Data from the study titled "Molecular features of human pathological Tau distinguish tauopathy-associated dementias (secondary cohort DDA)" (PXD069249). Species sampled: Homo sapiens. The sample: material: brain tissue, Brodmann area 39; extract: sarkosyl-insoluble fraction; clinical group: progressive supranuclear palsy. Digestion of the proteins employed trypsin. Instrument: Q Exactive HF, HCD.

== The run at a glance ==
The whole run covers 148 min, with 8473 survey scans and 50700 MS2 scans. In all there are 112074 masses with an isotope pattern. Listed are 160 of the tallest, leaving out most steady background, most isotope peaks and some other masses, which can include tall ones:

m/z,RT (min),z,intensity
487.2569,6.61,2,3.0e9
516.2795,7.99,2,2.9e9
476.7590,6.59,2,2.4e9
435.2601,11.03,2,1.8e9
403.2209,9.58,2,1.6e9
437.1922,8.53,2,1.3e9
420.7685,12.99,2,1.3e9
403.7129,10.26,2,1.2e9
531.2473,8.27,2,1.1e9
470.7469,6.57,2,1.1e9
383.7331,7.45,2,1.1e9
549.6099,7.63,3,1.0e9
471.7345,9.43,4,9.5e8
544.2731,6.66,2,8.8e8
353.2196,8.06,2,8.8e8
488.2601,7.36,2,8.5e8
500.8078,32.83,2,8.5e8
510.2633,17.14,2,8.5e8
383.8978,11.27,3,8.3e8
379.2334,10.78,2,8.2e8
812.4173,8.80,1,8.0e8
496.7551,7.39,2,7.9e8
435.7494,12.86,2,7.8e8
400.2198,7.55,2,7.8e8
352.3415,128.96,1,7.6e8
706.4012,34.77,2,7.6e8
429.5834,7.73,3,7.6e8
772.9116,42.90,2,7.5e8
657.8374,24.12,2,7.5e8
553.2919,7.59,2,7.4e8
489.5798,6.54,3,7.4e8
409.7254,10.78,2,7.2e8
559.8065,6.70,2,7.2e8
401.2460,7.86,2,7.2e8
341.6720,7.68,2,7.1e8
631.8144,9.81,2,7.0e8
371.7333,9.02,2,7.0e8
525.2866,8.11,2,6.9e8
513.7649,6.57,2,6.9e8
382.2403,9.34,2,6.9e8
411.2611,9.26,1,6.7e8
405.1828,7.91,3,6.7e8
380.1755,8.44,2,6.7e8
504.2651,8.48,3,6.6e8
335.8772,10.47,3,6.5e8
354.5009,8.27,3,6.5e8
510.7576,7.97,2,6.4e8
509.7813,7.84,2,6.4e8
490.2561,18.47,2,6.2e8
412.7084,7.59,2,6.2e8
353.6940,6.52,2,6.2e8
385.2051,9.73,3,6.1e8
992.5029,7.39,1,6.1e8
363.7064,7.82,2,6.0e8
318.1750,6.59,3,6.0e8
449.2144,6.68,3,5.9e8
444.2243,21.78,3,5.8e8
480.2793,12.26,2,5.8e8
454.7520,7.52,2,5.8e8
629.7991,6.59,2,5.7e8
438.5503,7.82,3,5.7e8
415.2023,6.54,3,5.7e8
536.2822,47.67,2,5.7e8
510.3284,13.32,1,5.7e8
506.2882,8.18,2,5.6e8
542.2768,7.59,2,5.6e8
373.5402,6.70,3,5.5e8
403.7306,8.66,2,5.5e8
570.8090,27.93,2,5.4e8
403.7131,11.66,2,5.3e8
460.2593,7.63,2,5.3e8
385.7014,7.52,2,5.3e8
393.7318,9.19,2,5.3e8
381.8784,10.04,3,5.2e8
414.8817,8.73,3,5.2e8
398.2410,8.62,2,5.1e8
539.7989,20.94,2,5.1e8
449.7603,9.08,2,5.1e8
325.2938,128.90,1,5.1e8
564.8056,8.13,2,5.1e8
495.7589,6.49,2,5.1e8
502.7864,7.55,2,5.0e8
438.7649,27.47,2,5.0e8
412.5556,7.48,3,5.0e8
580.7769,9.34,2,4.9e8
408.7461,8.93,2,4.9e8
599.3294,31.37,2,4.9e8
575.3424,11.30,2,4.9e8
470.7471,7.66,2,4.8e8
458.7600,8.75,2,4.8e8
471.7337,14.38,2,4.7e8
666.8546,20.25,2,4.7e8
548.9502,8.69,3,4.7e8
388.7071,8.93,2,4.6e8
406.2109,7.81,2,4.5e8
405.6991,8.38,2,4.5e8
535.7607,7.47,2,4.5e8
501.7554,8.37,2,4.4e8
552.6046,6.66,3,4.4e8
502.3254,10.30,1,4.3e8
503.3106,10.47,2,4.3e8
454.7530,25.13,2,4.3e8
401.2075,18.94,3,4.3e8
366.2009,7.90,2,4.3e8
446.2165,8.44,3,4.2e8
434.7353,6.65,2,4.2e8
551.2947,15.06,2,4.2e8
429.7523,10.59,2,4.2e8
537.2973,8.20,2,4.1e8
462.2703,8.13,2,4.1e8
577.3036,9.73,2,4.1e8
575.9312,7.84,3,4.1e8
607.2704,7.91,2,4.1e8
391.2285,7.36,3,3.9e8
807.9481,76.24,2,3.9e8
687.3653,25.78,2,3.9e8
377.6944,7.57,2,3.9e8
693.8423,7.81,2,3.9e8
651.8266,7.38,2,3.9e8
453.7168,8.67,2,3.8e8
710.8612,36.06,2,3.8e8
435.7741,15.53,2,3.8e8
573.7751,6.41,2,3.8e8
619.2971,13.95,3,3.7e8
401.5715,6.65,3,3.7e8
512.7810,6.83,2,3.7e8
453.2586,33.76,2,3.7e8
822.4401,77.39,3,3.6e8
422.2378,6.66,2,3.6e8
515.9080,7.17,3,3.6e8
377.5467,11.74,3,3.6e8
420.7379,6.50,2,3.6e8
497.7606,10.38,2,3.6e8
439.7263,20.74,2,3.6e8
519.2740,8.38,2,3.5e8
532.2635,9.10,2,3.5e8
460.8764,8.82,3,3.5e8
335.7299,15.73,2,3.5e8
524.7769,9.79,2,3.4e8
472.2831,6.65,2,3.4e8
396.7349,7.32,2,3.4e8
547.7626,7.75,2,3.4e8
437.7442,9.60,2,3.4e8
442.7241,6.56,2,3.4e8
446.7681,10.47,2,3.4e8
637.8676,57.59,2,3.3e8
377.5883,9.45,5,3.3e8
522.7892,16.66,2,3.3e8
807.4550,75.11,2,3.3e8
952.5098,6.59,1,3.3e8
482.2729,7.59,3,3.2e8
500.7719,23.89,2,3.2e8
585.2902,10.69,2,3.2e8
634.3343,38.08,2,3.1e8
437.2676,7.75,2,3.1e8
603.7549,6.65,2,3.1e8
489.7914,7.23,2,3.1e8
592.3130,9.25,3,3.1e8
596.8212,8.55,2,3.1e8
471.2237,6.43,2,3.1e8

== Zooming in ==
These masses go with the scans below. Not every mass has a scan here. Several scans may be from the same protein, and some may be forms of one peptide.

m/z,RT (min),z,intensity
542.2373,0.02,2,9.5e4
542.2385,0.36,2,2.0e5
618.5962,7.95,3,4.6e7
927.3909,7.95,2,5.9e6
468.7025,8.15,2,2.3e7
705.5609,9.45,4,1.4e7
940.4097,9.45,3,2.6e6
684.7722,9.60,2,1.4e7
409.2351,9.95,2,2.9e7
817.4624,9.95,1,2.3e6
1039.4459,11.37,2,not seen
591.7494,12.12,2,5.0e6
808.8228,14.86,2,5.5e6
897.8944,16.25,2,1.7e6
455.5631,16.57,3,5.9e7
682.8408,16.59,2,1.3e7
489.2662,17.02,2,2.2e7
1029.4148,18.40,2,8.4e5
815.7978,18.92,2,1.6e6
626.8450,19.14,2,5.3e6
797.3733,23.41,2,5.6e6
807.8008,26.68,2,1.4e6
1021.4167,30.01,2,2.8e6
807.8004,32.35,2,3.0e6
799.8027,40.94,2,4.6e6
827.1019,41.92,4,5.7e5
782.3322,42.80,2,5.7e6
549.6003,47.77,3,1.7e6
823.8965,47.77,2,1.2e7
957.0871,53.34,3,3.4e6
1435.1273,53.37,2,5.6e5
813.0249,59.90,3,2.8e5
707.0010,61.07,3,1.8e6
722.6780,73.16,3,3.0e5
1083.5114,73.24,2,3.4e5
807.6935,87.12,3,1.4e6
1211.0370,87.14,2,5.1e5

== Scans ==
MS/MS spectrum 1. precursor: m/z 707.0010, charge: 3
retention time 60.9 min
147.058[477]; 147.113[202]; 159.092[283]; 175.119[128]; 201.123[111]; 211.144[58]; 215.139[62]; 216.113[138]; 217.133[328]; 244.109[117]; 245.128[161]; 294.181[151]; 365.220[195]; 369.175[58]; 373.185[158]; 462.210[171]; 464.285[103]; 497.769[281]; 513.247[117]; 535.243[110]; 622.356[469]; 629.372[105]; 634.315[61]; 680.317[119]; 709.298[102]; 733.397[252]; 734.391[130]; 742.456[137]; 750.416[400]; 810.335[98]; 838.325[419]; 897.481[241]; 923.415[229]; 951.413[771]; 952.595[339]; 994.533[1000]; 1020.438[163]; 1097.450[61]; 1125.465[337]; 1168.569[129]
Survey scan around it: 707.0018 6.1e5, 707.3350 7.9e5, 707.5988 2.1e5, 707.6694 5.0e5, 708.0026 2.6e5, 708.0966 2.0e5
Assignment: GWGPHC[+71.0371]EIC[+71.0371]PFQGTVAFK
Confidence in the match: almost certain
Source protein: Fibrillin-1 (FBN1, P35555)
Assigned peaks: 147.11: y1; 159.09: imm(W); 201.12: int(TV); 216.11: a2; 217.13: int(PF-CO); 244.11: b2; 245.13: int(PF); 294.18: y2; 365.22: y3; 373.19: int(PFQ); 464.29: y4; 497.77: y9++; 535.24: b5; 622.36: y6; 709.30: b6; 733.40: y7-NH3; 750.42: y7; 810.34: a7; 838.33: b7; 897.48: y8; 923.42: a8; 951.41: b8; 994.53: y9; 1125.47: b9; 1168.57: y10

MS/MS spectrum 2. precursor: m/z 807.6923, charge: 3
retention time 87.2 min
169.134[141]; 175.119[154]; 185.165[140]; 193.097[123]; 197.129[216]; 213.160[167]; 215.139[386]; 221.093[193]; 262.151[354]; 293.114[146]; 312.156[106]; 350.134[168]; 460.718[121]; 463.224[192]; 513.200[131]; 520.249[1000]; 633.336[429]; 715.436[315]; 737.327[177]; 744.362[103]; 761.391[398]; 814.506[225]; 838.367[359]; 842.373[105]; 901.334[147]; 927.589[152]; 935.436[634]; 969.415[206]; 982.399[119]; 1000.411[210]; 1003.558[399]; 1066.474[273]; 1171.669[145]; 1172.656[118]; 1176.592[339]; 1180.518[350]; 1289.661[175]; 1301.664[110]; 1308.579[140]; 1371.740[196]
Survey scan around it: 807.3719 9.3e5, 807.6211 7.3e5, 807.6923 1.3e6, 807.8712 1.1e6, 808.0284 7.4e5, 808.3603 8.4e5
Assignment: EGYC[+71.0371]FTEVLQNMC[+71.0371]QIGSSNR
Confidence in the match: almost certain
Source protein: Fibrillin-1 (FBN1, P35555)
Assigned peaks: 175.12: y1; 185.17: int(VL-CO); 193.10: int(GY-CO); 213.16: int(VL); 221.09: int(GY); 350.13: b3; 463.22: y4; 520.25: y5; 633.34: y6; 744.36: y7-NH3; 761.39: y7; 901.33: b7; 935.44: y8; 982.40: b8-H2O; 1000.41: b8; 1066.47: y9; 1180.52: y10; 1308.58: y11

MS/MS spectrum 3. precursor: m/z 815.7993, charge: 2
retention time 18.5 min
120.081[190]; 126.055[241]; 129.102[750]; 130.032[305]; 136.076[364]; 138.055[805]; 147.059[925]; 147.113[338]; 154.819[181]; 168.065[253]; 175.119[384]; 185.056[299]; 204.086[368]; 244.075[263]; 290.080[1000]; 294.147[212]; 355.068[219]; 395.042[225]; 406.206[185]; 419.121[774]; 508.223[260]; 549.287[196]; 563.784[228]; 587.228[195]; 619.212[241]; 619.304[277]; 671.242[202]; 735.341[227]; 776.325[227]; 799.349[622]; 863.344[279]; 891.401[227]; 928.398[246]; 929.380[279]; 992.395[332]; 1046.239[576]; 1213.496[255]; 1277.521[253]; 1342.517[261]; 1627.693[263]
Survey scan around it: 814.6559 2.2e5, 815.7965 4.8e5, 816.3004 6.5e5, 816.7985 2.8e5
Assignment: C[+71.0371]DEGYESGFM[+15.9949]MM[+15.9949]K
Confidence in the match: about even
Competing matches: C[+71.0371]DEGYESGFMM[+15.9949]M[+15.9949]K (less likely); C[+71.0371]DEGYESGFM[+15.9949]M[+15.9949]MK (less likely)
Positional isomers that this scan does not fully resolve.
Source protein: Fibrillin-1 (FBN1, P35555)
Assigned peaks, taking the likeliest candidate: 120.08: imm(F); 129.10: y1-H2O; 136.08: imm(Y); 147.06: a1; 147.11: y1; 290.08: b2; 294.15: y2; 419.12: b3; 508.22: y4-CH4SO; 776.33: y6; 799.35: y7-CH4SO; 863.34: y7; 992.40: y8; 1277.52: y11-CH4SO

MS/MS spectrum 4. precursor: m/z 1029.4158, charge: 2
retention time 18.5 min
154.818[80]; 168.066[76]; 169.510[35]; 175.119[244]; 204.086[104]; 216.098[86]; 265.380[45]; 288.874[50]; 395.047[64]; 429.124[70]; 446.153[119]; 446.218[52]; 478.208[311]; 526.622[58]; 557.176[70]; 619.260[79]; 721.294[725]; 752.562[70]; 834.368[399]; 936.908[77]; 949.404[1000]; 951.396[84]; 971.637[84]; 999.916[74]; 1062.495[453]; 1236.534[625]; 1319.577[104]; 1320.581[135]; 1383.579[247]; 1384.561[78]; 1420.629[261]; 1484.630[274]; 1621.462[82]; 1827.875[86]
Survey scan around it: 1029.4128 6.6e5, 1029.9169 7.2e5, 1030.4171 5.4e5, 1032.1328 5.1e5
Assignment: TNDDQTM[+15.9949]C[+71.0371]LDINEC[+71.0371]ER
Confidence in the match: almost certain
Source protein: Fibrillin-1 (FBN1, P35555)
Assigned peaks: 175.12: y1; 216.10: b2; 429.12: b4-NH3; 446.15: b4; 478.21: y3; 557.18: b5-NH3; 721.29: y5; 834.37: y6; 949.40: y7; 1062.50: y8; 1236.53: y9; 1319.58: y10-CH4SO; 1320.58: y10-CH4SO M+1; 1383.58: y10; 1420.63: y11-CH4SO; 1484.63: y11

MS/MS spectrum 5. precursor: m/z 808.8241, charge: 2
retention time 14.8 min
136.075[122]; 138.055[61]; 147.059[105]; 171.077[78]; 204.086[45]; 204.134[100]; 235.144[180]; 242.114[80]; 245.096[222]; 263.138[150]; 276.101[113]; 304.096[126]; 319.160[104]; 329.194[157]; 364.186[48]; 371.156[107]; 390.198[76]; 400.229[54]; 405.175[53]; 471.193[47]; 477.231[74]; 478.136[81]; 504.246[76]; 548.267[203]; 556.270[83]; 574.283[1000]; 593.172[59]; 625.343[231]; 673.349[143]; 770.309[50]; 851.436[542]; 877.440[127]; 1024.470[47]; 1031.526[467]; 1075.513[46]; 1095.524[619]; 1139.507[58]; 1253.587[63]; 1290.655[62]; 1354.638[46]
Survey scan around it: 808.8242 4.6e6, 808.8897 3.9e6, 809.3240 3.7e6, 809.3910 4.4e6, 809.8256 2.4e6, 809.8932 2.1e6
Assignment: C[+71.0371]EC[+71.0371]DM[+15.9949]GFVPSADGK
Confidence in the match: almost certain
Source protein: Fibrillin-1 (FBN1, P35555)
Assigned peaks: 147.06: a1; 204.13: y2; 276.10: a2; 304.10: b2; 319.16: y3; 371.16: int(PSAD); 390.20: y4; 477.23: y5; 478.14: b3; 556.27: y6-H2O; 574.28: y6; 593.17: b4; 673.35: y7; 877.44: y9; 1024.47: y10; 1139.51: y11
Probably co-isolated: YVTSAPM[+15.9949]PEPQAPGR/2 at m/z 808.89, with 263.14: b2; 329.19: y3; 364.19: b3; 400.23: y4; 625.34: y6; 851.44: y8; 1095.52: y10; 1253.59: y12; 1354.64: y13

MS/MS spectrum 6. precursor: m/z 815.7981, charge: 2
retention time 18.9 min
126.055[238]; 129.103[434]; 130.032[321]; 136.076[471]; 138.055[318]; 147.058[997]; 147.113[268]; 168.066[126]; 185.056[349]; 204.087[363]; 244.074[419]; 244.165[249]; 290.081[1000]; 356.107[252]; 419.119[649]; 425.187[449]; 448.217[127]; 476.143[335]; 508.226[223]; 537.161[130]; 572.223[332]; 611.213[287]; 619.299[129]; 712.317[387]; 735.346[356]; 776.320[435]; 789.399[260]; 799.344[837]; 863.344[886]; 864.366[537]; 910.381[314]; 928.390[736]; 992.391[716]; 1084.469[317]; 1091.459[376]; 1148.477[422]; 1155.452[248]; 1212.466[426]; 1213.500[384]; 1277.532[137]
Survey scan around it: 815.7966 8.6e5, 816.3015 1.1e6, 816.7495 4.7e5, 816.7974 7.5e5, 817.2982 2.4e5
Assignment: C[+71.0371]DEGYESGFM[+15.9949]MM[+15.9949]K
Confidence in the match: about even
Competing matches: C[+71.0371]DEGYESGFM[+15.9949]M[+15.9949]MK (less likely); C[+71.0371]DEGYESGFMM[+15.9949]M[+15.9949]K (less likely)
Positional isomers that this scan does not fully resolve.
Source protein: Fibrillin-1 (FBN1, P35555)
Assigned peaks, taking the likeliest candidate: 129.10: y1-H2O; 136.08: imm(Y); 147.06: a1; 147.11: y1; 290.08: b2; 419.12: b3; 425.19: y3; 476.14: b4; 508.23: y4-CH4SO; 572.22: y4; 712.32: y6-CH4SO; 776.32: y6; 799.34: y7-CH4SO; 863.34: y7; 928.39: y8-CH4SO; 992.39: y8; 1091.46: y9-CH4SO; 1148.48: y10-CH4SO; 1155.45: y9; 1212.47: y10

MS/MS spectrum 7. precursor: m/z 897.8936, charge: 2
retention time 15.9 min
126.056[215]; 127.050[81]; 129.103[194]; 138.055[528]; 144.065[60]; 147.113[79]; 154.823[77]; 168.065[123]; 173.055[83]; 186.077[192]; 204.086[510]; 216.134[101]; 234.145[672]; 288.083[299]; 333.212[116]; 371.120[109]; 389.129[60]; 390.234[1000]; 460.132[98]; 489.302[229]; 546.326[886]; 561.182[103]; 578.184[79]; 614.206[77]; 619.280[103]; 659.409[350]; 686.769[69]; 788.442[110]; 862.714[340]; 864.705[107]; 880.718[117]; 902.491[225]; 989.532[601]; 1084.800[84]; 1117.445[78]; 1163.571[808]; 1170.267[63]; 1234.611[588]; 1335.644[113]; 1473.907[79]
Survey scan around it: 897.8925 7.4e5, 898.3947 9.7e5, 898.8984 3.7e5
Assignment: GDN[+0.9840]GDTAC[+71.0371]SNEIGVGVSK
Confidence in the match: almost certain
Source protein: Fibrillin-1 (FBN1, P35555)
Assigned peaks: 129.10: y1-H2O; 147.11: y1; 173.06: b2; 216.13: y2-H2O; 234.15: y2; 288.08: b3; 333.21: y3; 389.13: int(N[+0.9840]GDT); 390.23: y4; 460.13: b5; 489.30: y5; 546.33: y6; 561.18: b6; 614.21: b7-H2O; 659.41: y7; 788.44: y8; 902.49: y9; 989.53: y10; 1163.57: y11; 1234.61: y12; 1335.64: y13

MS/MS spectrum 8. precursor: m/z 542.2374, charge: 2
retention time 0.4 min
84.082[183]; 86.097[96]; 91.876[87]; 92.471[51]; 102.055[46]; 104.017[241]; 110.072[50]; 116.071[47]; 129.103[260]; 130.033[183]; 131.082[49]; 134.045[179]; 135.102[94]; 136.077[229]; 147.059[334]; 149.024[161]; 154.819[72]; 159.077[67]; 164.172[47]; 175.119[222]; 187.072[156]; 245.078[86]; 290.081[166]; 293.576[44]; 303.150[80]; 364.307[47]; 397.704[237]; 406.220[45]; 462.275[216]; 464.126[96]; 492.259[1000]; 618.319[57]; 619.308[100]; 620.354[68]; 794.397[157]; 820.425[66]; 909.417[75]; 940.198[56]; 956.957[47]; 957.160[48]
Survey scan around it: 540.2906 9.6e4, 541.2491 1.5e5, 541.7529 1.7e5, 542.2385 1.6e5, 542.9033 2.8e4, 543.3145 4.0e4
Assignment: C[+71.0371]DC[+71.0371]KPGYR
Confidence in the match: almost certain
Source protein: Fibrillin-1 (FBN1, P35555)
Assigned peaks: 84.08: imm(K-NH3); 136.08: imm(Y); 147.06: a1; 175.12: y1; 290.08: b2; 303.15: int(C[+71.0371]K); 397.70: y6++; 464.13: b3; 492.26: y4; 620.35: y5; 794.40: y6; 909.42: y7

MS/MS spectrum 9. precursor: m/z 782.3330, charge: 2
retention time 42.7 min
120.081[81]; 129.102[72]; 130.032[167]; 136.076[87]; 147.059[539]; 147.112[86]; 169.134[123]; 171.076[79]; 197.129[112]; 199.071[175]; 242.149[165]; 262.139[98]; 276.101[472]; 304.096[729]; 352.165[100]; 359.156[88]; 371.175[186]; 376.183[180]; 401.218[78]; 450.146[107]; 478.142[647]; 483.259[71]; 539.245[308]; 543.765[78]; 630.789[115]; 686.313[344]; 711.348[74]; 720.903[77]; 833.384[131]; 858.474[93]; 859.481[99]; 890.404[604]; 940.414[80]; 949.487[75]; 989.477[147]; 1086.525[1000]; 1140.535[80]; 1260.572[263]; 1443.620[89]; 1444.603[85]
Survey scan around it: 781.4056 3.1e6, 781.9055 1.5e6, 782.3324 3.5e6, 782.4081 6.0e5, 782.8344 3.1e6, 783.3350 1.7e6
Assignment: C[+71.0371]EC[+71.0371]PVGFFYNDK
Confidence in the match: almost certain
Source protein: Fibrillin-1 (FBN1, P35555)
Assigned peaks: 120.08: imm(F); 129.10: y1-H2O; 136.08: imm(Y); 147.06: a1; 147.11: y1; 169.13: int(PV-CO); 197.13: int(PV); 262.14: y2; 276.10: a2; 304.10: b2; 352.17: int(GFF); 359.16: y3-NH3; 371.18: int(C[+71.0371]PV); 376.18: y3; 401.22: int(PVGF); 450.15: a3; 478.14: b3; 539.25: y4; 543.77: y9++; 630.79: y10++; 686.31: y5; 711.35: int(PVGFFY); 833.38: y6; 890.40: y7; 989.48: y8; 1086.53: y9; 1260.57: y10

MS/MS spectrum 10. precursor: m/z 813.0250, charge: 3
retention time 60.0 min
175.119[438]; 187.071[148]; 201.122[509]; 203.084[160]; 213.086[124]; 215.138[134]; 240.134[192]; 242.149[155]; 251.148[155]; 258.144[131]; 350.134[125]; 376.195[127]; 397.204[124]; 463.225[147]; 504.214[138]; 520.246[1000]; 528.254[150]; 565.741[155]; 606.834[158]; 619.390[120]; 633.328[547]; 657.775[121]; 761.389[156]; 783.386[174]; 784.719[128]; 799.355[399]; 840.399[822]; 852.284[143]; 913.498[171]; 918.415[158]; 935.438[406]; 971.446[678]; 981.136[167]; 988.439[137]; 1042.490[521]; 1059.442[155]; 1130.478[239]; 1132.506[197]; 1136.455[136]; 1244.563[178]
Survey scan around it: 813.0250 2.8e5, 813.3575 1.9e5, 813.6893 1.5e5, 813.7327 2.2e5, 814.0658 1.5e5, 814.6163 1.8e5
Compared with scan 2, this peptide measures about 16.00 Da heavier. Recurring here: that scan's b3, y1, y4, y5, y6, y7 and y8.
Assignment: EGYC[+71.0371]FTEVLQNM[+15.9949]C[+71.0371]QIGSSNR
Confidence in the match: highly likely
Source protein: Fibrillin-1 (FBN1, P35555)
Assigned peaks: 175.12: y1; 187.07: b2; 240.13: int(IGS-H2O); 258.14: int(IGS); 350.13: b3; 376.20: y3; 463.23: y4; 520.25: y5; 633.33: y6; 761.39: y7; 918.42: y8-NH3; 935.44: y8

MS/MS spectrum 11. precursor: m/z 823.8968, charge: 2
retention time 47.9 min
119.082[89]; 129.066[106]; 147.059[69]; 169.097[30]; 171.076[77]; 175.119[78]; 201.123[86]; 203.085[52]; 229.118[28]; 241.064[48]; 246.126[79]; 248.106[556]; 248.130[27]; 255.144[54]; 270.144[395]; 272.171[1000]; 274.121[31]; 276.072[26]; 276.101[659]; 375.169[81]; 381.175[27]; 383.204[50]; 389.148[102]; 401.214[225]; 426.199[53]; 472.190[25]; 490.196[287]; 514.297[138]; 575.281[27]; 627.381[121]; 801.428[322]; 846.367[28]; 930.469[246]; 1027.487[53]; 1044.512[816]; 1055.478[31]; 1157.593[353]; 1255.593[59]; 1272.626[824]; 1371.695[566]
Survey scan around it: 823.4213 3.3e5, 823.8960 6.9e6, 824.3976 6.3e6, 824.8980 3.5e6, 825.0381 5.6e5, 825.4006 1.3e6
Assignment: TC[+71.0371]VDINEC[+71.0371]LLEPR
Confidence in the match: almost certain
Source protein: Fibrillin-1 (FBN1, P35555)
Assigned peaks: 175.12: y1; 201.12: int(DI-CO); 229.12: int(DI); 246.13: int(C[+71.0371]V-CO); 248.11: a2; 255.14: y2-NH3; 272.17: y2; 274.12: int(C[+71.0371]V); 276.10: b2; 375.17: b3; 383.20: y3-H2O; 389.15: int(C[+71.0371]VD); 401.21: y3; 472.19: b4-H2O; 490.20: b4; 514.30: y4; 627.38: y5; 801.43: y6; 846.37: b7; 930.47: y7; 1027.49: y8-NH3; 1044.51: y8; 1157.59: y9; 1255.59: y10-NH3; 1272.63: y10; 1371.70: y11

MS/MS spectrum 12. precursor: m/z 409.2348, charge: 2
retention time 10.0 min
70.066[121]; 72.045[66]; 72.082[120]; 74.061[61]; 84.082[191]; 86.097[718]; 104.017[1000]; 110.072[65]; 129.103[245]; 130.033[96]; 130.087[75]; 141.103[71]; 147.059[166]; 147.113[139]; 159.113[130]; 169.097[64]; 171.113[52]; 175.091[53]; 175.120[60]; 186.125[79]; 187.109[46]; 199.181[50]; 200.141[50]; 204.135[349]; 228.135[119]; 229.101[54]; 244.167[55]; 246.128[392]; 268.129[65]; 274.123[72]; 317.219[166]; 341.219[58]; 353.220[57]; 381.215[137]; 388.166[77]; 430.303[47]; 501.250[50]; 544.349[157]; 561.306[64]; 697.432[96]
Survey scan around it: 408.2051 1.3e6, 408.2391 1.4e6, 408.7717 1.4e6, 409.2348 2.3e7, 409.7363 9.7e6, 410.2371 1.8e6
Assignment: C[+71.0371]VNLIGK
Confidence in the match: almost certain
Source protein: Fibrillin-1 (FBN1, P35555)
Assigned peaks: 72.08: imm(V); 84.08: imm(K-NH3); 86.10: imm(L/I); 129.10: y1-H2O; 130.09: y1-NH3; 147.06: a1; 147.11: y1; 171.11: int(IG); 186.13: y2-H2O; 187.11: y2-NH3; 200.14: int(NL-CO); 204.14: y2; 228.14: int(NL); 246.13: a2; 274.12: b2; 317.22: y3; 341.22: int(NLI); 388.17: b3; 430.30: y4; 501.25: b4; 544.35: y5

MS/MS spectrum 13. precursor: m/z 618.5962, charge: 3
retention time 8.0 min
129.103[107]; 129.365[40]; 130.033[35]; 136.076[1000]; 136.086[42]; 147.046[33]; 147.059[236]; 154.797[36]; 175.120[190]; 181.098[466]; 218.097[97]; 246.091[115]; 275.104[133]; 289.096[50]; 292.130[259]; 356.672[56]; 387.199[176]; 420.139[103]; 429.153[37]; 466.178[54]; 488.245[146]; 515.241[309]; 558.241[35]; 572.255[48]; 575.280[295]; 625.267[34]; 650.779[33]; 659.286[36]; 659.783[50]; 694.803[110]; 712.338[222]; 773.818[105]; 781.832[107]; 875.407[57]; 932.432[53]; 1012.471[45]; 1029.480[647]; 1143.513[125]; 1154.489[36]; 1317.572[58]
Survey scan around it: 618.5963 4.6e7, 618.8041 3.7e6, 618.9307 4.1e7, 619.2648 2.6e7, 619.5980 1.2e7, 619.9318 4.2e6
Assignment: YQC[+71.0371]AC[+71.0371]NPGYHSTPDR
Confidence in the match: almost certain
Source protein: Fibrillin-1 (FBN1, P35555)
Assigned peaks: 136.08: imm(Y); 175.12: y1; 218.10: int(C[+71.0371]A-CO); 246.09: int(C[+71.0371]A); 275.10: b2-NH3; 289.10: int(C[+71.0371]N); 292.13: b2; 356.67: y6++; 387.20: y3; 420.14: int(C[+71.0371]AC[+71.0371]); 466.18: b3; 488.25: y4; 515.24: y9++; 572.26: y10++; 575.28: y5; 650.78: y11-NH3++; 659.29: y11++; 659.78: y11++ M+1; 694.80: y12++; 712.34: y6; 773.82: b13-H2O++; 781.83: y13++; 875.41: y7; 932.43: y8; 1029.48: y9; 1143.51: y10; 1317.57: y11

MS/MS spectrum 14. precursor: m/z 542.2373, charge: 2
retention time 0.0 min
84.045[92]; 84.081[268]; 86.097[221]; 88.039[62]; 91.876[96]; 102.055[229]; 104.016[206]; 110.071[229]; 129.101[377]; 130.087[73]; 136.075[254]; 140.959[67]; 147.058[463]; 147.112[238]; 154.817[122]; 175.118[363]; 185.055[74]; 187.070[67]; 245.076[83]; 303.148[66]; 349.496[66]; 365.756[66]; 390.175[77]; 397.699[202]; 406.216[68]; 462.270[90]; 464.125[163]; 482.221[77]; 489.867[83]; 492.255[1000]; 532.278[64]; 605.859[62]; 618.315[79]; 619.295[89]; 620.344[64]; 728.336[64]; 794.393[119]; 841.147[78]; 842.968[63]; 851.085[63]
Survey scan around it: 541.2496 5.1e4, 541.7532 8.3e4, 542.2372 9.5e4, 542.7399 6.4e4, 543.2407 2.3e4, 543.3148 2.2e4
The same precursor as scan 8 and at about the same time. Recurring here: that scan's b3, y1, y4, y5, y6 and y6++.
Assignment: C[+71.0371]DC[+71.0371]KPGYR
Confidence in the match: highly likely
Source protein: Fibrillin-1 (FBN1, P35555)
Assigned peaks: 84.08: imm(K-NH3); 88.04: imm(D); 136.08: imm(Y); 147.06: a1; 175.12: y1; 303.15: int(C[+71.0371]K); 397.70: y6++; 464.13: b3; 492.26: y4; 620.34: y5; 794.39: y6

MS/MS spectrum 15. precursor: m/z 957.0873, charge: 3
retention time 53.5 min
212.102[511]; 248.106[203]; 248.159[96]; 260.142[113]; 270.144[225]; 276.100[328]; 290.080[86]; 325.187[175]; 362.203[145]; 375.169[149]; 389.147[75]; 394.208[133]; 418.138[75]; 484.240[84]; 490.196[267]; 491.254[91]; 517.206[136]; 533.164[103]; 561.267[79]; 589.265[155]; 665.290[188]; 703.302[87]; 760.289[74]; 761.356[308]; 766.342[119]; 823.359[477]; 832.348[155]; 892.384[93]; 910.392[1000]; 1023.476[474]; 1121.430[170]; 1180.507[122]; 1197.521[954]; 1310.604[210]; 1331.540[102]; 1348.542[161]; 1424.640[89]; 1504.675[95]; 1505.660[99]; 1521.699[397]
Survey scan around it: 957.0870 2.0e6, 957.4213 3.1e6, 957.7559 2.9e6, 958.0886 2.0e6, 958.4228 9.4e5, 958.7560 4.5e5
Assignment: TC[+71.0371]VDVNEC[+71.0371]DLNPNIC[+71.0371]LSGTC[+71.0371]ENTK
Confidence in the match: almost certain
Source protein: Fibrillin-1 (FBN1, P35555)
Assigned peaks: 212.10: int(NP); 248.11: a2; 248.16: y2; 276.10: b2; 290.08: int(C[+71.0371]D); 325.19: int(LNP); 362.20: y3; 375.17: b3; 389.15: int(C[+71.0371]VD); 418.14: int(NEC[+71.0371]); 490.20: b4; 517.21: int(VNEC[+71.0371]); 533.16: int(NEC[+71.0371]D); 561.27: a5; 589.27: b5; 665.29: y5; 703.30: b6; 761.36: y13++; 766.34: y6; 823.36: y7; 832.35: b7; 892.38: y8-H2O; 910.39: y8; 1023.48: y9; 1121.43: b9; 1197.52: y10; 1310.60: y11; 1348.54: b11; 1424.64: y12; 1504.68: y13-NH3; 1521.70: y13

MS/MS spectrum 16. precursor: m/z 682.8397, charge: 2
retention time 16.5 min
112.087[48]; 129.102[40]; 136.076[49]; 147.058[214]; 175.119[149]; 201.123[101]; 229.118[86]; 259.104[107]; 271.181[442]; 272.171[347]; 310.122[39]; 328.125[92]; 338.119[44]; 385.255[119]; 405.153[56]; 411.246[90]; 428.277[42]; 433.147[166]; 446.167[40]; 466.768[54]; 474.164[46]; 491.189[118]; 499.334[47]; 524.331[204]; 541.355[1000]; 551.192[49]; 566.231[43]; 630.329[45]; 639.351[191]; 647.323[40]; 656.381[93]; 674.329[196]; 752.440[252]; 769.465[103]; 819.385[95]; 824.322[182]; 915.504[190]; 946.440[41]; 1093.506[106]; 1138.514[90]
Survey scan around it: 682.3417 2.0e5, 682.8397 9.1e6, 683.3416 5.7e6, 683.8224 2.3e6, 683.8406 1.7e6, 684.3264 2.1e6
Assignment: SGNC[+71.0371]YLDIRPR
Confidence in the match: almost certain
Source protein: Fibrillin-1 (FBN1, P35555)
Assigned peaks: 112.09: imm(R-NH3); 136.08: imm(Y); 175.12: y1; 201.12: int(LD-CO); 229.12: int(LD); 259.10: b3; 272.17: y2; 310.12: int(C[+71.0371]Y-CO); 338.12: int(C[+71.0371]Y); 405.15: a4; 411.25: y3-NH3; 428.28: y3; 433.15: b4; 466.77: y7++; 524.33: y4-NH3; 541.36: y4; 639.35: y5-NH3; 656.38: y5; 674.33: parent-NH3++; 752.44: y6-NH3; 769.47: y6; 824.32: b7; 915.50: y7-NH3; 1093.51: b9

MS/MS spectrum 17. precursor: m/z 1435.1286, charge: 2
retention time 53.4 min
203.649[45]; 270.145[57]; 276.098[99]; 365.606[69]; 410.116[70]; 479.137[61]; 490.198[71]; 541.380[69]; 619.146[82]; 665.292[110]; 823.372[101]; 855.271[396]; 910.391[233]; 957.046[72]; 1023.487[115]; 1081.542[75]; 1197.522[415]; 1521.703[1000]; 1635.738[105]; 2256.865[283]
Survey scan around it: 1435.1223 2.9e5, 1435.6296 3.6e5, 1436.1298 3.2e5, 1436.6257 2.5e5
The same neutral mass as scan 15, in a different charge state and at about the same time. The peaks in common include that scan's b2, b4, y5, y7, y8, y9, y10 and y13.
Assignment: TC[+71.0371]VDVNEC[+71.0371]DLNPNIC[+71.0371]LSGTC[+71.0371]ENTK
Confidence in the match: highly likely
Source protein: Fibrillin-1 (FBN1, P35555)
Assigned peaks: 276.10: b2; 490.20: b4; 665.29: y5; 823.37: y7; 910.39: y8; 1023.49: y9; 1197.52: y10; 1521.70: y13; 1635.74: y14

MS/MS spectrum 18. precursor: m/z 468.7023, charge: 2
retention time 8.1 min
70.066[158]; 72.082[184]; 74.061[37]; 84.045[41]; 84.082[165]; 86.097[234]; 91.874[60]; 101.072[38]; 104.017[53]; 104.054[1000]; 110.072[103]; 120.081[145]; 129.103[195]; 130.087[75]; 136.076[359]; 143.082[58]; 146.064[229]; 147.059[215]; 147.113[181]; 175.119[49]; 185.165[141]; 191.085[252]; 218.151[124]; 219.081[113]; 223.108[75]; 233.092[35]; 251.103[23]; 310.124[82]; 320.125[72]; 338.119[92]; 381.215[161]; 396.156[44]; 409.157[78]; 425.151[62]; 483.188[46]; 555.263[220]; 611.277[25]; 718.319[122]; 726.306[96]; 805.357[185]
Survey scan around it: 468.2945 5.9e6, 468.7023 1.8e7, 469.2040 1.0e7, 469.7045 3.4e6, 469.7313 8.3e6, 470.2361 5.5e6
Assignment: MSYC[+71.0371]YAK
Confidence in the match: almost certain
Source protein: Fibrillin-1 (FBN1, P35555)
Assigned peaks: 84.08: imm(K-NH3); 104.05: imm(M); 129.10: y1-H2O; 130.09: y1-NH3; 136.08: imm(Y); 147.11: y1; 191.09: a2; 218.15: y2; 219.08: b2; 223.11: int(SY-CO); 233.09: int(SY-H2O); 251.10: int(SY); 310.12: int(YC[+71.0371]-CO); 338.12: int(YC[+71.0371]); 381.22: y3; 409.16: int(C[+71.0371]YA); 425.15: int(SYC[+71.0371]); 555.26: y4; 718.32: y5; 805.36: y6

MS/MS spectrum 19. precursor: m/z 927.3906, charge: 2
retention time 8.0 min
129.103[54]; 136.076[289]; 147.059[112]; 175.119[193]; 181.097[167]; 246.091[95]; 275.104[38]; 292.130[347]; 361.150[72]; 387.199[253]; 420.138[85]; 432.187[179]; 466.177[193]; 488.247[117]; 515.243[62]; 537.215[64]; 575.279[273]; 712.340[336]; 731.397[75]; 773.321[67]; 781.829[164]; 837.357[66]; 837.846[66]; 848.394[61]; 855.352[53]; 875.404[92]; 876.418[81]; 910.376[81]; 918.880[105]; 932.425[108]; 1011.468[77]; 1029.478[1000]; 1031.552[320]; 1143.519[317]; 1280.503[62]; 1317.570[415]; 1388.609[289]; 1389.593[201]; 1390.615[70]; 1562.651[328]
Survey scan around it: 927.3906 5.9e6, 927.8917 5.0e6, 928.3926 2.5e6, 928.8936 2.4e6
The same neutral mass as scan 13, at another charge and at about the same time. Recurring here: scan 13's y6, y7, y8, y9, y9++, y10, y11 and y13++.
Assignment: YQC[+71.0371]AC[+71.0371]NPGYHSTPDR
Confidence in the match: almost certain
Source protein: Fibrillin-1 (FBN1, P35555)
Assigned peaks: 136.08: imm(Y); 175.12: y1; 246.09: int(C[+71.0371]A); 275.10: b2-NH3; 292.13: b2; 387.20: y3; 420.14: int(C[+71.0371]AC[+71.0371]); 432.19: int(NPGY); 466.18: b3; 488.25: y4; 515.24: y9++; 537.22: b4; 575.28: y5; 712.34: y6; 773.32: y13-NH3++; 781.83: y13++; 875.40: y7; 918.88: parent-NH3++; 932.43: y8; 1011.47: y9-H2O; 1029.48: y9; 1143.52: y10; 1317.57: y11; 1388.61: y12; 1562.65: y13

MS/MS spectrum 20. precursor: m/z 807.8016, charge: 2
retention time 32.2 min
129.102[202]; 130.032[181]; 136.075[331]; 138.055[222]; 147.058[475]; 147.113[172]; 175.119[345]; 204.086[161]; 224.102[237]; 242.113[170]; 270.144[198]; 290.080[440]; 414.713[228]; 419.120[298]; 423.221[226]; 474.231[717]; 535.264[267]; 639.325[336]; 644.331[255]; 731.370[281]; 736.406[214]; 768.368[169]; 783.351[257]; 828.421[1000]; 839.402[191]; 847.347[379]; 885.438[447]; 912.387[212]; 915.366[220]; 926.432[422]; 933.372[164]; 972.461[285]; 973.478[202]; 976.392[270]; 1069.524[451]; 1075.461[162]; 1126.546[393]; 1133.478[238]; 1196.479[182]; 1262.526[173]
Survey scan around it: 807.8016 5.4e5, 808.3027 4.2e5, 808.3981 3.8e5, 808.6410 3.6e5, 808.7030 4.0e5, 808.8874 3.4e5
Assignment: C[+71.0371]DEGYESGFM[+15.9949]MMK
Confidence in the match: less likely
Competing matches: C[+71.0371]DEGYESGFMM[+15.9949]MK (less likely); C[+71.0371]DEGYESGFMMM[+15.9949]K (less likely)
Positional isomers that this scan does not fully resolve.
Source protein: Fibrillin-1 (FBN1, P35555)
Assigned peaks, taking the likeliest candidate: 129.10: y1-H2O; 136.08: imm(Y); 147.06: a1; 147.11: y1; 290.08: b2; 419.12: b3; 783.35: y7-CH4SO; 847.35: y7; 912.39: y8-CH4SO; 976.39: y8; 1075.46: y9-CH4SO; 1196.48: y10

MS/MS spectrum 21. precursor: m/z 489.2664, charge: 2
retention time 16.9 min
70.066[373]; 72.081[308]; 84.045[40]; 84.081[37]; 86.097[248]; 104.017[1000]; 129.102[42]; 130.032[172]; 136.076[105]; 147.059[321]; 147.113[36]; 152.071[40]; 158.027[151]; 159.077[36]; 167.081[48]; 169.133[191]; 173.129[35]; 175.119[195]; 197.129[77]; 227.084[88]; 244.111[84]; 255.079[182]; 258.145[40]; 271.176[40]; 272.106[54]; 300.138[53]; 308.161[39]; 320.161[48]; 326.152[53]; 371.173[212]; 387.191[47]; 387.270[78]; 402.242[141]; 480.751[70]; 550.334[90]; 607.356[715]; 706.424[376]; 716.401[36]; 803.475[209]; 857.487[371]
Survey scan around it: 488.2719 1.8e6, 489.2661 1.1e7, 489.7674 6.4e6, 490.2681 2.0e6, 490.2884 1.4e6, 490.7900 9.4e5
Assignment: C[+71.0371]PVGYVLR
Confidence in the match: almost certain
Source protein: Fibrillin-1 (FBN1, P35555)
Assigned peaks: 70.07: imm(P); 72.08: imm(V); 86.10: imm(L/I); 136.08: imm(Y); 147.06: a1; 169.13: int(PV-CO); 175.12: y1; 197.13: int(PV); 244.11: a2; 271.18: y2-NH3; 272.11: b2; 320.16: int(VGY); 371.17: b3; 387.27: y3; 402.24: y7++; 480.75: parent-NH3++; 550.33: y4; 607.36: y5; 706.42: y6; 803.48: y7

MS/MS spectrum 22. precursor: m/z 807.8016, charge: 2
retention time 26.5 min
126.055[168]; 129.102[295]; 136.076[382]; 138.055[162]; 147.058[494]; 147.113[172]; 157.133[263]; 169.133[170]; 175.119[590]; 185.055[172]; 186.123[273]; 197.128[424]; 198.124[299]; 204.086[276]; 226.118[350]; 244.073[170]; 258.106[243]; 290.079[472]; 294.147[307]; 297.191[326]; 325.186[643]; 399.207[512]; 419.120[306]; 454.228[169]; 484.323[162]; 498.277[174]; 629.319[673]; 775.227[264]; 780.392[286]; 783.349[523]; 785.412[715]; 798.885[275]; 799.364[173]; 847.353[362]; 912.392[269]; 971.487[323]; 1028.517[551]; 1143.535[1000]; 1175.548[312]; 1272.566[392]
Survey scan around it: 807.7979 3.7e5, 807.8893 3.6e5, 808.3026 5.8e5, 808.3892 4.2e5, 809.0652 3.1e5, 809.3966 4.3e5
Assignment: C[+71.0371]DEGYESGFMMM[+15.9949]K
Confidence in the match: more likely than not
Competing matches: C[+71.0371]DEGYESGFMM[+15.9949]MK (less likely); C[+71.0371]DEGYESGFM[+15.9949]MMK (less likely)
Positional isomers that this scan does not fully resolve.
Source protein: Fibrillin-1 (FBN1, P35555)
Assigned peaks, taking the likeliest candidate: 129.10: y1-H2O; 136.08: imm(Y); 147.06: a1; 147.11: y1; 290.08: b2; 294.15: y2; 419.12: b3; 783.35: y7-CH4SO; 847.35: y7; 912.39: y8-CH4SO

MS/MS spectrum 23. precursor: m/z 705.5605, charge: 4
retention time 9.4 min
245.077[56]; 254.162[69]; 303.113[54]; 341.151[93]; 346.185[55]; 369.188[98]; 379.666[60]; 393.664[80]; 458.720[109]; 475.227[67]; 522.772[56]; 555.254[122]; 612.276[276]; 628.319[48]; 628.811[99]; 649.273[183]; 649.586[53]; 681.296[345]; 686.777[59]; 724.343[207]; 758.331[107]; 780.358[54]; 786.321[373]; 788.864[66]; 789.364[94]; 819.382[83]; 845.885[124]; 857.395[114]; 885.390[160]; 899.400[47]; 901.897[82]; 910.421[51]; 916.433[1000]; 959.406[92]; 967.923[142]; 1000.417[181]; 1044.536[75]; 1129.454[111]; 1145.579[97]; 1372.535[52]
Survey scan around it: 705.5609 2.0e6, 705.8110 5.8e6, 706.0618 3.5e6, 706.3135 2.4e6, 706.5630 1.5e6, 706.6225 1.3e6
Assignment: RPDGEGC[+71.0371]VDENEC[+71.0371]QTKPGIC[+71.0371]ENGR
Confidence in the match: almost certain
Source protein: Fibrillin-1 (FBN1, P35555)
Assigned peaks: 245.08: int(DE); 254.16: b2; 303.11: int(C[+71.0371]Q); 346.19: y3; 369.19: b3; 393.66: b7++; 458.72: y8++; 475.23: y4; 522.77: y9++; 555.25: b5; 612.28: b6; 628.32: y11-H2O++; 628.81: y11-NH3++; 649.27: y5; 686.78: b12++; 724.34: y12++; 758.33: a7; 780.36: y13-NH3++; 786.32: b7; 788.86: y13++; 789.36: y13++ M+1; 819.38: y7; 845.89: y14++; 857.40: a8; 885.39: b8; 899.40: y8-NH3; 901.90: y15-NH3++; 916.43: y8; 959.41: y16-NH3++; 967.92: y16++; 1000.42: b9; 1044.54: y9; 1129.45: b10; 1145.58: y10; 1372.54: b12

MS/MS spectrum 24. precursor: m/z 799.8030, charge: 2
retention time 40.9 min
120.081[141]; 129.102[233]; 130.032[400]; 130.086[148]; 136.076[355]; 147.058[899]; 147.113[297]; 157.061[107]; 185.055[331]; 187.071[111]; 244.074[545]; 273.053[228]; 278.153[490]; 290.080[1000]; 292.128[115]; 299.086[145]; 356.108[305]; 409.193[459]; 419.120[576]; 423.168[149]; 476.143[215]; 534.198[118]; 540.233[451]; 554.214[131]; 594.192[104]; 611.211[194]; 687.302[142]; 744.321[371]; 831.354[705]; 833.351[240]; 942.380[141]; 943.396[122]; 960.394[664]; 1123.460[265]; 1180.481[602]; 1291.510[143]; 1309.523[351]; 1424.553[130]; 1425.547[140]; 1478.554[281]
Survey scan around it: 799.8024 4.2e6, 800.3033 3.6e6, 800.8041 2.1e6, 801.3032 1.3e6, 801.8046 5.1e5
Assignment: C[+71.0371]DEGYESGFMMMK
Confidence in the match: almost certain
Source protein: Fibrillin-1 (FBN1, P35555)
Assigned peaks: 120.08: imm(F); 129.10: y1-H2O; 130.09: y1-NH3; 136.08: imm(Y); 147.06: a1; 147.11: y1; 187.07: int(EG); 278.15: y2; 290.08: b2; 292.13: int(SGF); 409.19: y3; 419.12: b3; 423.17: int(SGFM); 476.14: b4; 540.23: y4; 687.30: y5; 744.32: y6; 831.35: y7; 942.38: y8-H2O; 960.39: y8; 1123.46: y9; 1180.48: y10; 1291.51: y11-H2O; 1309.52: y11; 1424.55: y12; 1425.55: y12 M+1

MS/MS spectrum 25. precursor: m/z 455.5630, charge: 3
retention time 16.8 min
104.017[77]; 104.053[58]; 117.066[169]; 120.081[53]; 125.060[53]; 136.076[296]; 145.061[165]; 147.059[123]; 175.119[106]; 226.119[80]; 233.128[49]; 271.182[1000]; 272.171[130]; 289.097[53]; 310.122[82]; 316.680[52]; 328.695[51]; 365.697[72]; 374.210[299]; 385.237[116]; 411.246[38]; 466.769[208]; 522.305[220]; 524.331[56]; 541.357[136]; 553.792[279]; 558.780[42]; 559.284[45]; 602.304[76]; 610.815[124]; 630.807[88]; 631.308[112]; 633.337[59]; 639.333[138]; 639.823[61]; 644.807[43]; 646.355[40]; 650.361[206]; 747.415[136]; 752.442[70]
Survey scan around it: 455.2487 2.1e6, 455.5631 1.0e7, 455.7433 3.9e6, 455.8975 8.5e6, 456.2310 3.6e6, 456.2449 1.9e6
Same neutral mass as scan 16, in a different charge state and at about the same time. Shared peaks include that scan's y1, y2, y4 and y7++.
Assignment: SGNC[+71.0371]YLDIRPR
Confidence in the match: almost certain
Source protein: Fibrillin-1 (FBN1, P35555)
Assigned peaks: 117.07: a2; 136.08: imm(Y); 145.06: b2; 175.12: y1; 271.18: y4++; 272.17: y2; 289.10: int(NC[+71.0371]); 328.70: y5++; 385.24: y6++; 411.25: y3-NH3; 466.77: y7++; 524.33: y4-NH3; 541.36: y4; 553.79: y8++; 602.30: y9-NH3++; 610.82: y9++; 630.81: y10-NH3++; 631.31: y10-NH3++ M+1; 752.44: y6-NH3

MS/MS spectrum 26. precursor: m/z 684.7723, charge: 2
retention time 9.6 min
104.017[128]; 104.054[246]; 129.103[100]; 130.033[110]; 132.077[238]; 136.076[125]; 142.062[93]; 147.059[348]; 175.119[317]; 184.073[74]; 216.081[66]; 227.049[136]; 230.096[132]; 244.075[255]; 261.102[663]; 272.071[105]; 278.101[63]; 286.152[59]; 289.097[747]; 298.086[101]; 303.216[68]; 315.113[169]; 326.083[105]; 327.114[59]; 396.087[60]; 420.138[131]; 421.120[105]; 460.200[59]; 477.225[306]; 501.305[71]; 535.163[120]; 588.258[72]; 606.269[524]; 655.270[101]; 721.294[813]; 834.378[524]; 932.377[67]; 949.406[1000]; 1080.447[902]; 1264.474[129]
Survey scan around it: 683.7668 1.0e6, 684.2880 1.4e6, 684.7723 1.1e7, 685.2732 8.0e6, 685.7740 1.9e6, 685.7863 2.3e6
Assignment: NC[+71.0371]MDIDEC[+71.0371]QR
Confidence in the match: almost certain
Source protein: Fibrillin-1 (FBN1, P35555)
Assigned peaks: 104.05: imm(M); 175.12: y1; 261.10: a2; 272.07: b2-NH3; 286.15: y2-NH3; 289.10: b2; 420.14: b3; 421.12: int(C[+71.0371]MD); 460.20: y3-NH3; 477.23: y3; 535.16: b4; 588.26: y4-H2O; 606.27: y4; 721.29: y5; 834.38: y6; 932.38: y7-NH3; 949.41: y7; 1080.45: y8

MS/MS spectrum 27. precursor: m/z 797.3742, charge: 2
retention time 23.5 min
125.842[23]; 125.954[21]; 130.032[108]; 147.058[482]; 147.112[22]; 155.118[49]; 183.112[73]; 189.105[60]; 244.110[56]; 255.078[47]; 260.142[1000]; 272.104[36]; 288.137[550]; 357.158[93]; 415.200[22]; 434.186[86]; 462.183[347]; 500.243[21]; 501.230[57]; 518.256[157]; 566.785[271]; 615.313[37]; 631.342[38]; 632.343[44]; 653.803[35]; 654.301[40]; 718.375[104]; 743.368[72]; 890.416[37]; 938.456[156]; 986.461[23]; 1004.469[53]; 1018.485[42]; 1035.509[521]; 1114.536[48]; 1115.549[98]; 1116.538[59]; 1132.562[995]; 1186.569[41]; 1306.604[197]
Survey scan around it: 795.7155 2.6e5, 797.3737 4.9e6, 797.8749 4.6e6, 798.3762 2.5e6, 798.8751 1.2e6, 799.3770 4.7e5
Assignment: C[+71.0371]IC[+71.0371]PPGYSLQNEK
Confidence in the match: almost certain
Source protein: Fibrillin-1 (FBN1, P35555)
Assigned peaks: 147.06: a1; 147.11: y1; 244.11: int(C[+71.0371]P-CO); 260.14: a2; 272.10: int(C[+71.0371]P); 288.14: b2; 415.20: int(PPGY); 434.19: a3; 462.18: b3; 500.24: y4-H2O; 501.23: y4-NH3; 518.26: y4; 566.79: y10++; 615.31: int(PPGYSL); 631.34: y5; 653.80: y11++; 654.30: y11++ M+1; 718.38: y6; 938.46: y8; 1018.49: y9-NH3; 1035.51: y9; 1132.56: y10; 1306.60: y11

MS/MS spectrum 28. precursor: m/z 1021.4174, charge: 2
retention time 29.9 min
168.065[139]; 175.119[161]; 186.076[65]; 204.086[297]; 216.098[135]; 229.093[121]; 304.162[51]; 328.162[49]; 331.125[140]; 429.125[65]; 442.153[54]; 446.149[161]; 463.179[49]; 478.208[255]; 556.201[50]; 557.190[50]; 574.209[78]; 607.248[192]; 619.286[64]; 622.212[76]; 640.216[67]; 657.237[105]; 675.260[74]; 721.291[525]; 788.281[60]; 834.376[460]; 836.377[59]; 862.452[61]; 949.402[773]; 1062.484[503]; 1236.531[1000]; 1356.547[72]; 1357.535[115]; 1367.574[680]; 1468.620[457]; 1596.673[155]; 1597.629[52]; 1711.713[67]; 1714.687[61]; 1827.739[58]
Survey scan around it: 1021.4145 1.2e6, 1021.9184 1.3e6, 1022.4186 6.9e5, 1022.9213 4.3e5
Compared with scan 4, the neutral mass is about 16.00 Da lighter. The peaks in common include that scan's b4, y1, y3, y5, y6, y7, y8 and y9. Moved by the same mass: scan 4's y10 to 1367.57, y11 to 1468.62.
Assignment: TNDDQTMC[+71.0371]LDINEC[+71.0371]ER
Confidence in the match: almost certain
Source protein: Fibrillin-1 (FBN1, P35555)
Assigned peaks: 175.12: y1; 216.10: b2; 304.16: y2; 331.13: b3; 429.13: b4-NH3; 446.15: b4; 478.21: y3; 556.20: b5-H2O; 557.19: b5-NH3; 574.21: b5; 607.25: y4; 675.26: b6; 721.29: y5; 788.28: b7-H2O; 834.38: y6; 949.40: y7; 1062.48: y8; 1236.53: y9; 1367.57: y10; 1468.62: y11; 1596.67: y12; 1711.71: y13

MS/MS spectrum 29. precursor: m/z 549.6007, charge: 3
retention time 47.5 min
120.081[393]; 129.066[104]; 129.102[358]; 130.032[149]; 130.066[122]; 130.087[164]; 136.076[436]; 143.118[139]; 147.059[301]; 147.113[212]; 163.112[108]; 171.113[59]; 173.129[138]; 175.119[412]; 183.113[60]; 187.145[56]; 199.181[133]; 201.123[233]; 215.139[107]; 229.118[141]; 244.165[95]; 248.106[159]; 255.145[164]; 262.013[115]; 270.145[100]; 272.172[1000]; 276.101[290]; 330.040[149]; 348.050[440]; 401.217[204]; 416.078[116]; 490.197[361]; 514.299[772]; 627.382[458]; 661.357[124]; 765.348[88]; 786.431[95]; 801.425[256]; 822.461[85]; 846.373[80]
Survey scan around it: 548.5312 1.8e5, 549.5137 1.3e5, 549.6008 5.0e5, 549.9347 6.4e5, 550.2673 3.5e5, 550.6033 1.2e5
The same neutral mass as scan 11, at another charge and at about the same time. The peaks in common include scan 11's b4, b7, y1, y2, y3, y4, y5 and y6.
Assignment: TC[+71.0371]VDINEC[+71.0371]LLEPR
Confidence in the match: almost certain
Source protein: Fibrillin-1 (FBN1, P35555)
Assigned peaks: 175.12: y1; 201.12: int(DI-CO); 229.12: int(DI); 248.11: a2; 255.15: y2-NH3; 272.17: y2; 276.10: b2; 401.22: y3; 490.20: b4; 514.30: y4; 627.38: y5; 801.43: y6; 846.37: b7

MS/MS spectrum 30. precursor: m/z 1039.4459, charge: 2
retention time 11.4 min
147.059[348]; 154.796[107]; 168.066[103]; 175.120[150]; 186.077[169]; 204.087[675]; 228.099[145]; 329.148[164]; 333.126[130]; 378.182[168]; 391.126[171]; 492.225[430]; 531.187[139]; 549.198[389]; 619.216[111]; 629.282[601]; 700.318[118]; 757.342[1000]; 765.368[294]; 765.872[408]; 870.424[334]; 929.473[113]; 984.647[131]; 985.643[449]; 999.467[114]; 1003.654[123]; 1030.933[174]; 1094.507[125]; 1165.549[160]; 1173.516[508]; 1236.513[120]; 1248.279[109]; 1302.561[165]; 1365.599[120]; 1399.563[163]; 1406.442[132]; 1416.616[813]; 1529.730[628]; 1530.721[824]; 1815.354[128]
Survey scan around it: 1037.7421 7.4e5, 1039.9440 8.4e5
Assignment: TGC[+71.0371]TDINEC[+71.0371]EIGAHNC[+71.0371]GK
Confidence in the match: almost certain
Source protein: Fibrillin-1 (FBN1, P35555)
Assigned peaks: 333.13: b3; 378.18: y3; 391.13: int(C[+71.0371]TD); 492.23: y4; 531.19: b5-H2O; 549.20: b5; 629.28: y5; 700.32: y6; 757.34: y7; 870.42: y8; 999.47: y9; 1030.93: parent-NH3++; 1173.52: y10; 1302.56: y11; 1399.56: y12-NH3; 1416.62: y12

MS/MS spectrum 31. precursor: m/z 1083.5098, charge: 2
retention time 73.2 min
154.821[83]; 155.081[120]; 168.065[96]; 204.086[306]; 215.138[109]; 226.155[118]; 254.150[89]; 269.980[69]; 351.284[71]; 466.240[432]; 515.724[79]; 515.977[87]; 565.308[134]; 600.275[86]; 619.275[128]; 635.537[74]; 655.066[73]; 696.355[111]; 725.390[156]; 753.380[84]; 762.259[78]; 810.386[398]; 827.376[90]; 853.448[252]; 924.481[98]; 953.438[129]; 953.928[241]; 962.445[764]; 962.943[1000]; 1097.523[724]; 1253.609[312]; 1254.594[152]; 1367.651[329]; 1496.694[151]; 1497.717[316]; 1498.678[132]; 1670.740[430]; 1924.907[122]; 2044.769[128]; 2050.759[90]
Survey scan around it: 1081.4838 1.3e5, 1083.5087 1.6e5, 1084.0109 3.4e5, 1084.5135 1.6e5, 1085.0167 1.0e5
Assignment: EIPGVC[+71.0371]ENGVC[+71.0371]INMVGSFR
Confidence in the match: almost certain
Source protein: Fibrillin-1 (FBN1, P35555)
Assigned peaks: 155.08: int(PG); 215.14: a2; 254.15: int(PGV); 466.24: y4; 565.31: y5; 696.36: y6; 810.39: y7; 953.44: y17-H2O++; 953.93: y17-NH3++; 962.45: y17++; 962.94: y17++ M+1; 1097.52: y9; 1253.61: y11; 1367.65: y12; 1496.69: y13; 1670.74: y14

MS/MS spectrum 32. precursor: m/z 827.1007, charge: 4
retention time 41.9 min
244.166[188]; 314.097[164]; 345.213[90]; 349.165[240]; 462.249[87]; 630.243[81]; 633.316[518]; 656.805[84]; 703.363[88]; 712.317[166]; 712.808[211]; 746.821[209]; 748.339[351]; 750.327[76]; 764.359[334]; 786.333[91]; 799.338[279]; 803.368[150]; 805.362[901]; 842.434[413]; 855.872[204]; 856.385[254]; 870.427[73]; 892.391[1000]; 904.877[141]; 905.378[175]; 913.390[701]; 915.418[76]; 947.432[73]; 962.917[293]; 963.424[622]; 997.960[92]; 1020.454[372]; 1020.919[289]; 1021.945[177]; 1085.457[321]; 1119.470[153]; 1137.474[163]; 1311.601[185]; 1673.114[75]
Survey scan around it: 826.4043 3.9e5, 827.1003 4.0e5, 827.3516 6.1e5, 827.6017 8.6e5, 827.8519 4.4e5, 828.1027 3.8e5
Assignment: C[+71.0371]NHGFILSHNNDC[+71.0371]IDVDEC[+71.0371]ASGN[+0.9840]GNLC[+71.0371]R
Confidence in the match: almost certain
Source protein: Fibrillin-1 (FBN1, P35555)
Assigned peaks: 349.17: y2; 462.25: y3; 630.24: b5; 633.32: y5; 712.32: b12++; 748.34: y6; 799.34: b13++; 805.36: y7; 855.87: b14++; 892.39: y8; 904.88: b15-NH3++; 905.38: b15-NH3++ M+1; 913.39: b15++; 962.92: b16++; 963.42: y9; 1119.47: y10-H2O; 1137.47: y10

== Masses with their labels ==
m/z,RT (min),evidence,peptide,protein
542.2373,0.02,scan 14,C[+71.0371]DC[+71.0371]KPGYR,FBN1
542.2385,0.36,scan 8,C[+71.0371]DC[+71.0371]KPGYR,FBN1
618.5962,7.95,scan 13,YQC[+71.0371]AC[+71.0371]NPGYHSTPDR,FBN1
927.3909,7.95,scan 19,YQC[+71.0371]AC[+71.0371]NPGYHSTPDR,FBN1
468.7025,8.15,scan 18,MSYC[+71.0371]YAK,FBN1
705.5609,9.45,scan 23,RPDGEGC[+71.0371]VDENEC[+71.0371]QTKPGIC[+71.0371]ENGR,FBN1
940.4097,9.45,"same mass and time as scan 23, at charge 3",RPDGEGC[+71.0371]VDENEC[+71.0371]QTKPGIC[+71.0371]ENGR,FBN1
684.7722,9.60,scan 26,NC[+71.0371]MDIDEC[+71.0371]QR,FBN1
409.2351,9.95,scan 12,C[+71.0371]VNLIGK,FBN1
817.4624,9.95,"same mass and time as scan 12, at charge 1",C[+71.0371]VNLIGK,FBN1
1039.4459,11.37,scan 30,TGC[+71.0371]TDINEC[+71.0371]EIGAHNC[+71.0371]GK,FBN1
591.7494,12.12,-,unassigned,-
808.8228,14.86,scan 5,C[+71.0371]EC[+71.0371]DM[+15.9949]GFVPSADGK,FBN1
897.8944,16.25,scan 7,GDN[+0.9840]GDTAC[+71.0371]SNEIGVGVSK,FBN1
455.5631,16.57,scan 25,SGNC[+71.0371]YLDIRPR,FBN1
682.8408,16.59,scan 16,SGNC[+71.0371]YLDIRPR,FBN1
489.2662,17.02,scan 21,C[+71.0371]PVGYVLR,FBN1
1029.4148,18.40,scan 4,TNDDQTM[+15.9949]C[+71.0371]LDINEC[+71.0371]ER,FBN1
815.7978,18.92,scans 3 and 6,C[+71.0371]DEGYESGFM[+15.9949]MM[+15.9949]K (site uncertain),FBN1
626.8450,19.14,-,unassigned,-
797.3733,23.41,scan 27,C[+71.0371]IC[+71.0371]PPGYSLQNEK,FBN1
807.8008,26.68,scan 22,C[+71.0371]DEGYESGFMMM[+15.9949]K (site uncertain),FBN1
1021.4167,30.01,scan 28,TNDDQTMC[+71.0371]LDINEC[+71.0371]ER,FBN1
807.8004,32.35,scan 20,C[+71.0371]DEGYESGFM[+15.9949]MMK (site uncertain),FBN1
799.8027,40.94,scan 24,C[+71.0371]DEGYESGFMMMK,FBN1
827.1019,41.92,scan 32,C[+71.0371]NHGFILSHNNDC[+71.0371]IDVDEC[+71.0371]ASGN[+0.9840]GNLC[+71.0371]R,FBN1
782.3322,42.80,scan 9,C[+71.0371]EC[+71.0371]PVGFFYNDK,FBN1
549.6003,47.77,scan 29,TC[+71.0371]VDINEC[+71.0371]LLEPR,FBN1
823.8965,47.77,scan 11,TC[+71.0371]VDINEC[+71.0371]LLEPR,FBN1
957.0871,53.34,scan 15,TC[+71.0371]VDVNEC[+71.0371]DLNPNIC[+71.0371]LSGTC[+71.0371]ENTK,FBN1
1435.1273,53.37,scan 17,TC[+71.0371]VDVNEC[+71.0371]DLNPNIC[+71.0371]LSGTC[+71.0371]ENTK,FBN1
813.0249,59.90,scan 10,EGYC[+71.0371]FTEVLQNM[+15.9949]C[+71.0371]QIGSSNR,FBN1
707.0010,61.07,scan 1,GWGPHC[+71.0371]EIC[+71.0371]PFQGTVAFK,FBN1
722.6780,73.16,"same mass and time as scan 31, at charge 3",EIPGVC[+71.0371]ENGVC[+71.0371]INMVGSFR,FBN1
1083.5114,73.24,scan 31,EIPGVC[+71.0371]ENGVC[+71.0371]INMVGSFR,FBN1
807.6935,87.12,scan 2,EGYC[+71.0371]FTEVLQNMC[+71.0371]QIGSSNR,FBN1
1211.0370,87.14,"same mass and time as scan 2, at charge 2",EGYC[+71.0371]FTEVLQNMC[+71.0371]QIGSSNR,FBN1

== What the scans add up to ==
- Scans 1, 2, 3, 4, 5, 6, 7, 8, 9, 10, 11, 12, 13, 14, 15, 16, 17, 18, 19, 20, 21, 22, 23, 24, 25, 26, 27, 28, 29, 30, 31 and 32: 21 peptides of Fibrillin-1 (FBN1, P35555). These scans cover residues 1097-1119, 1171-1192, 1277-1300, 1318-1335, 1429-1442, 1531-1559, 1772-1802, 1833-1840, 1882-1897, 1916-1943, 1970-1982, 1998-2010, 2058-2064, 2232-2239, 2283-2306, 2336-2355 and 2370-2387 of its 2871 residues.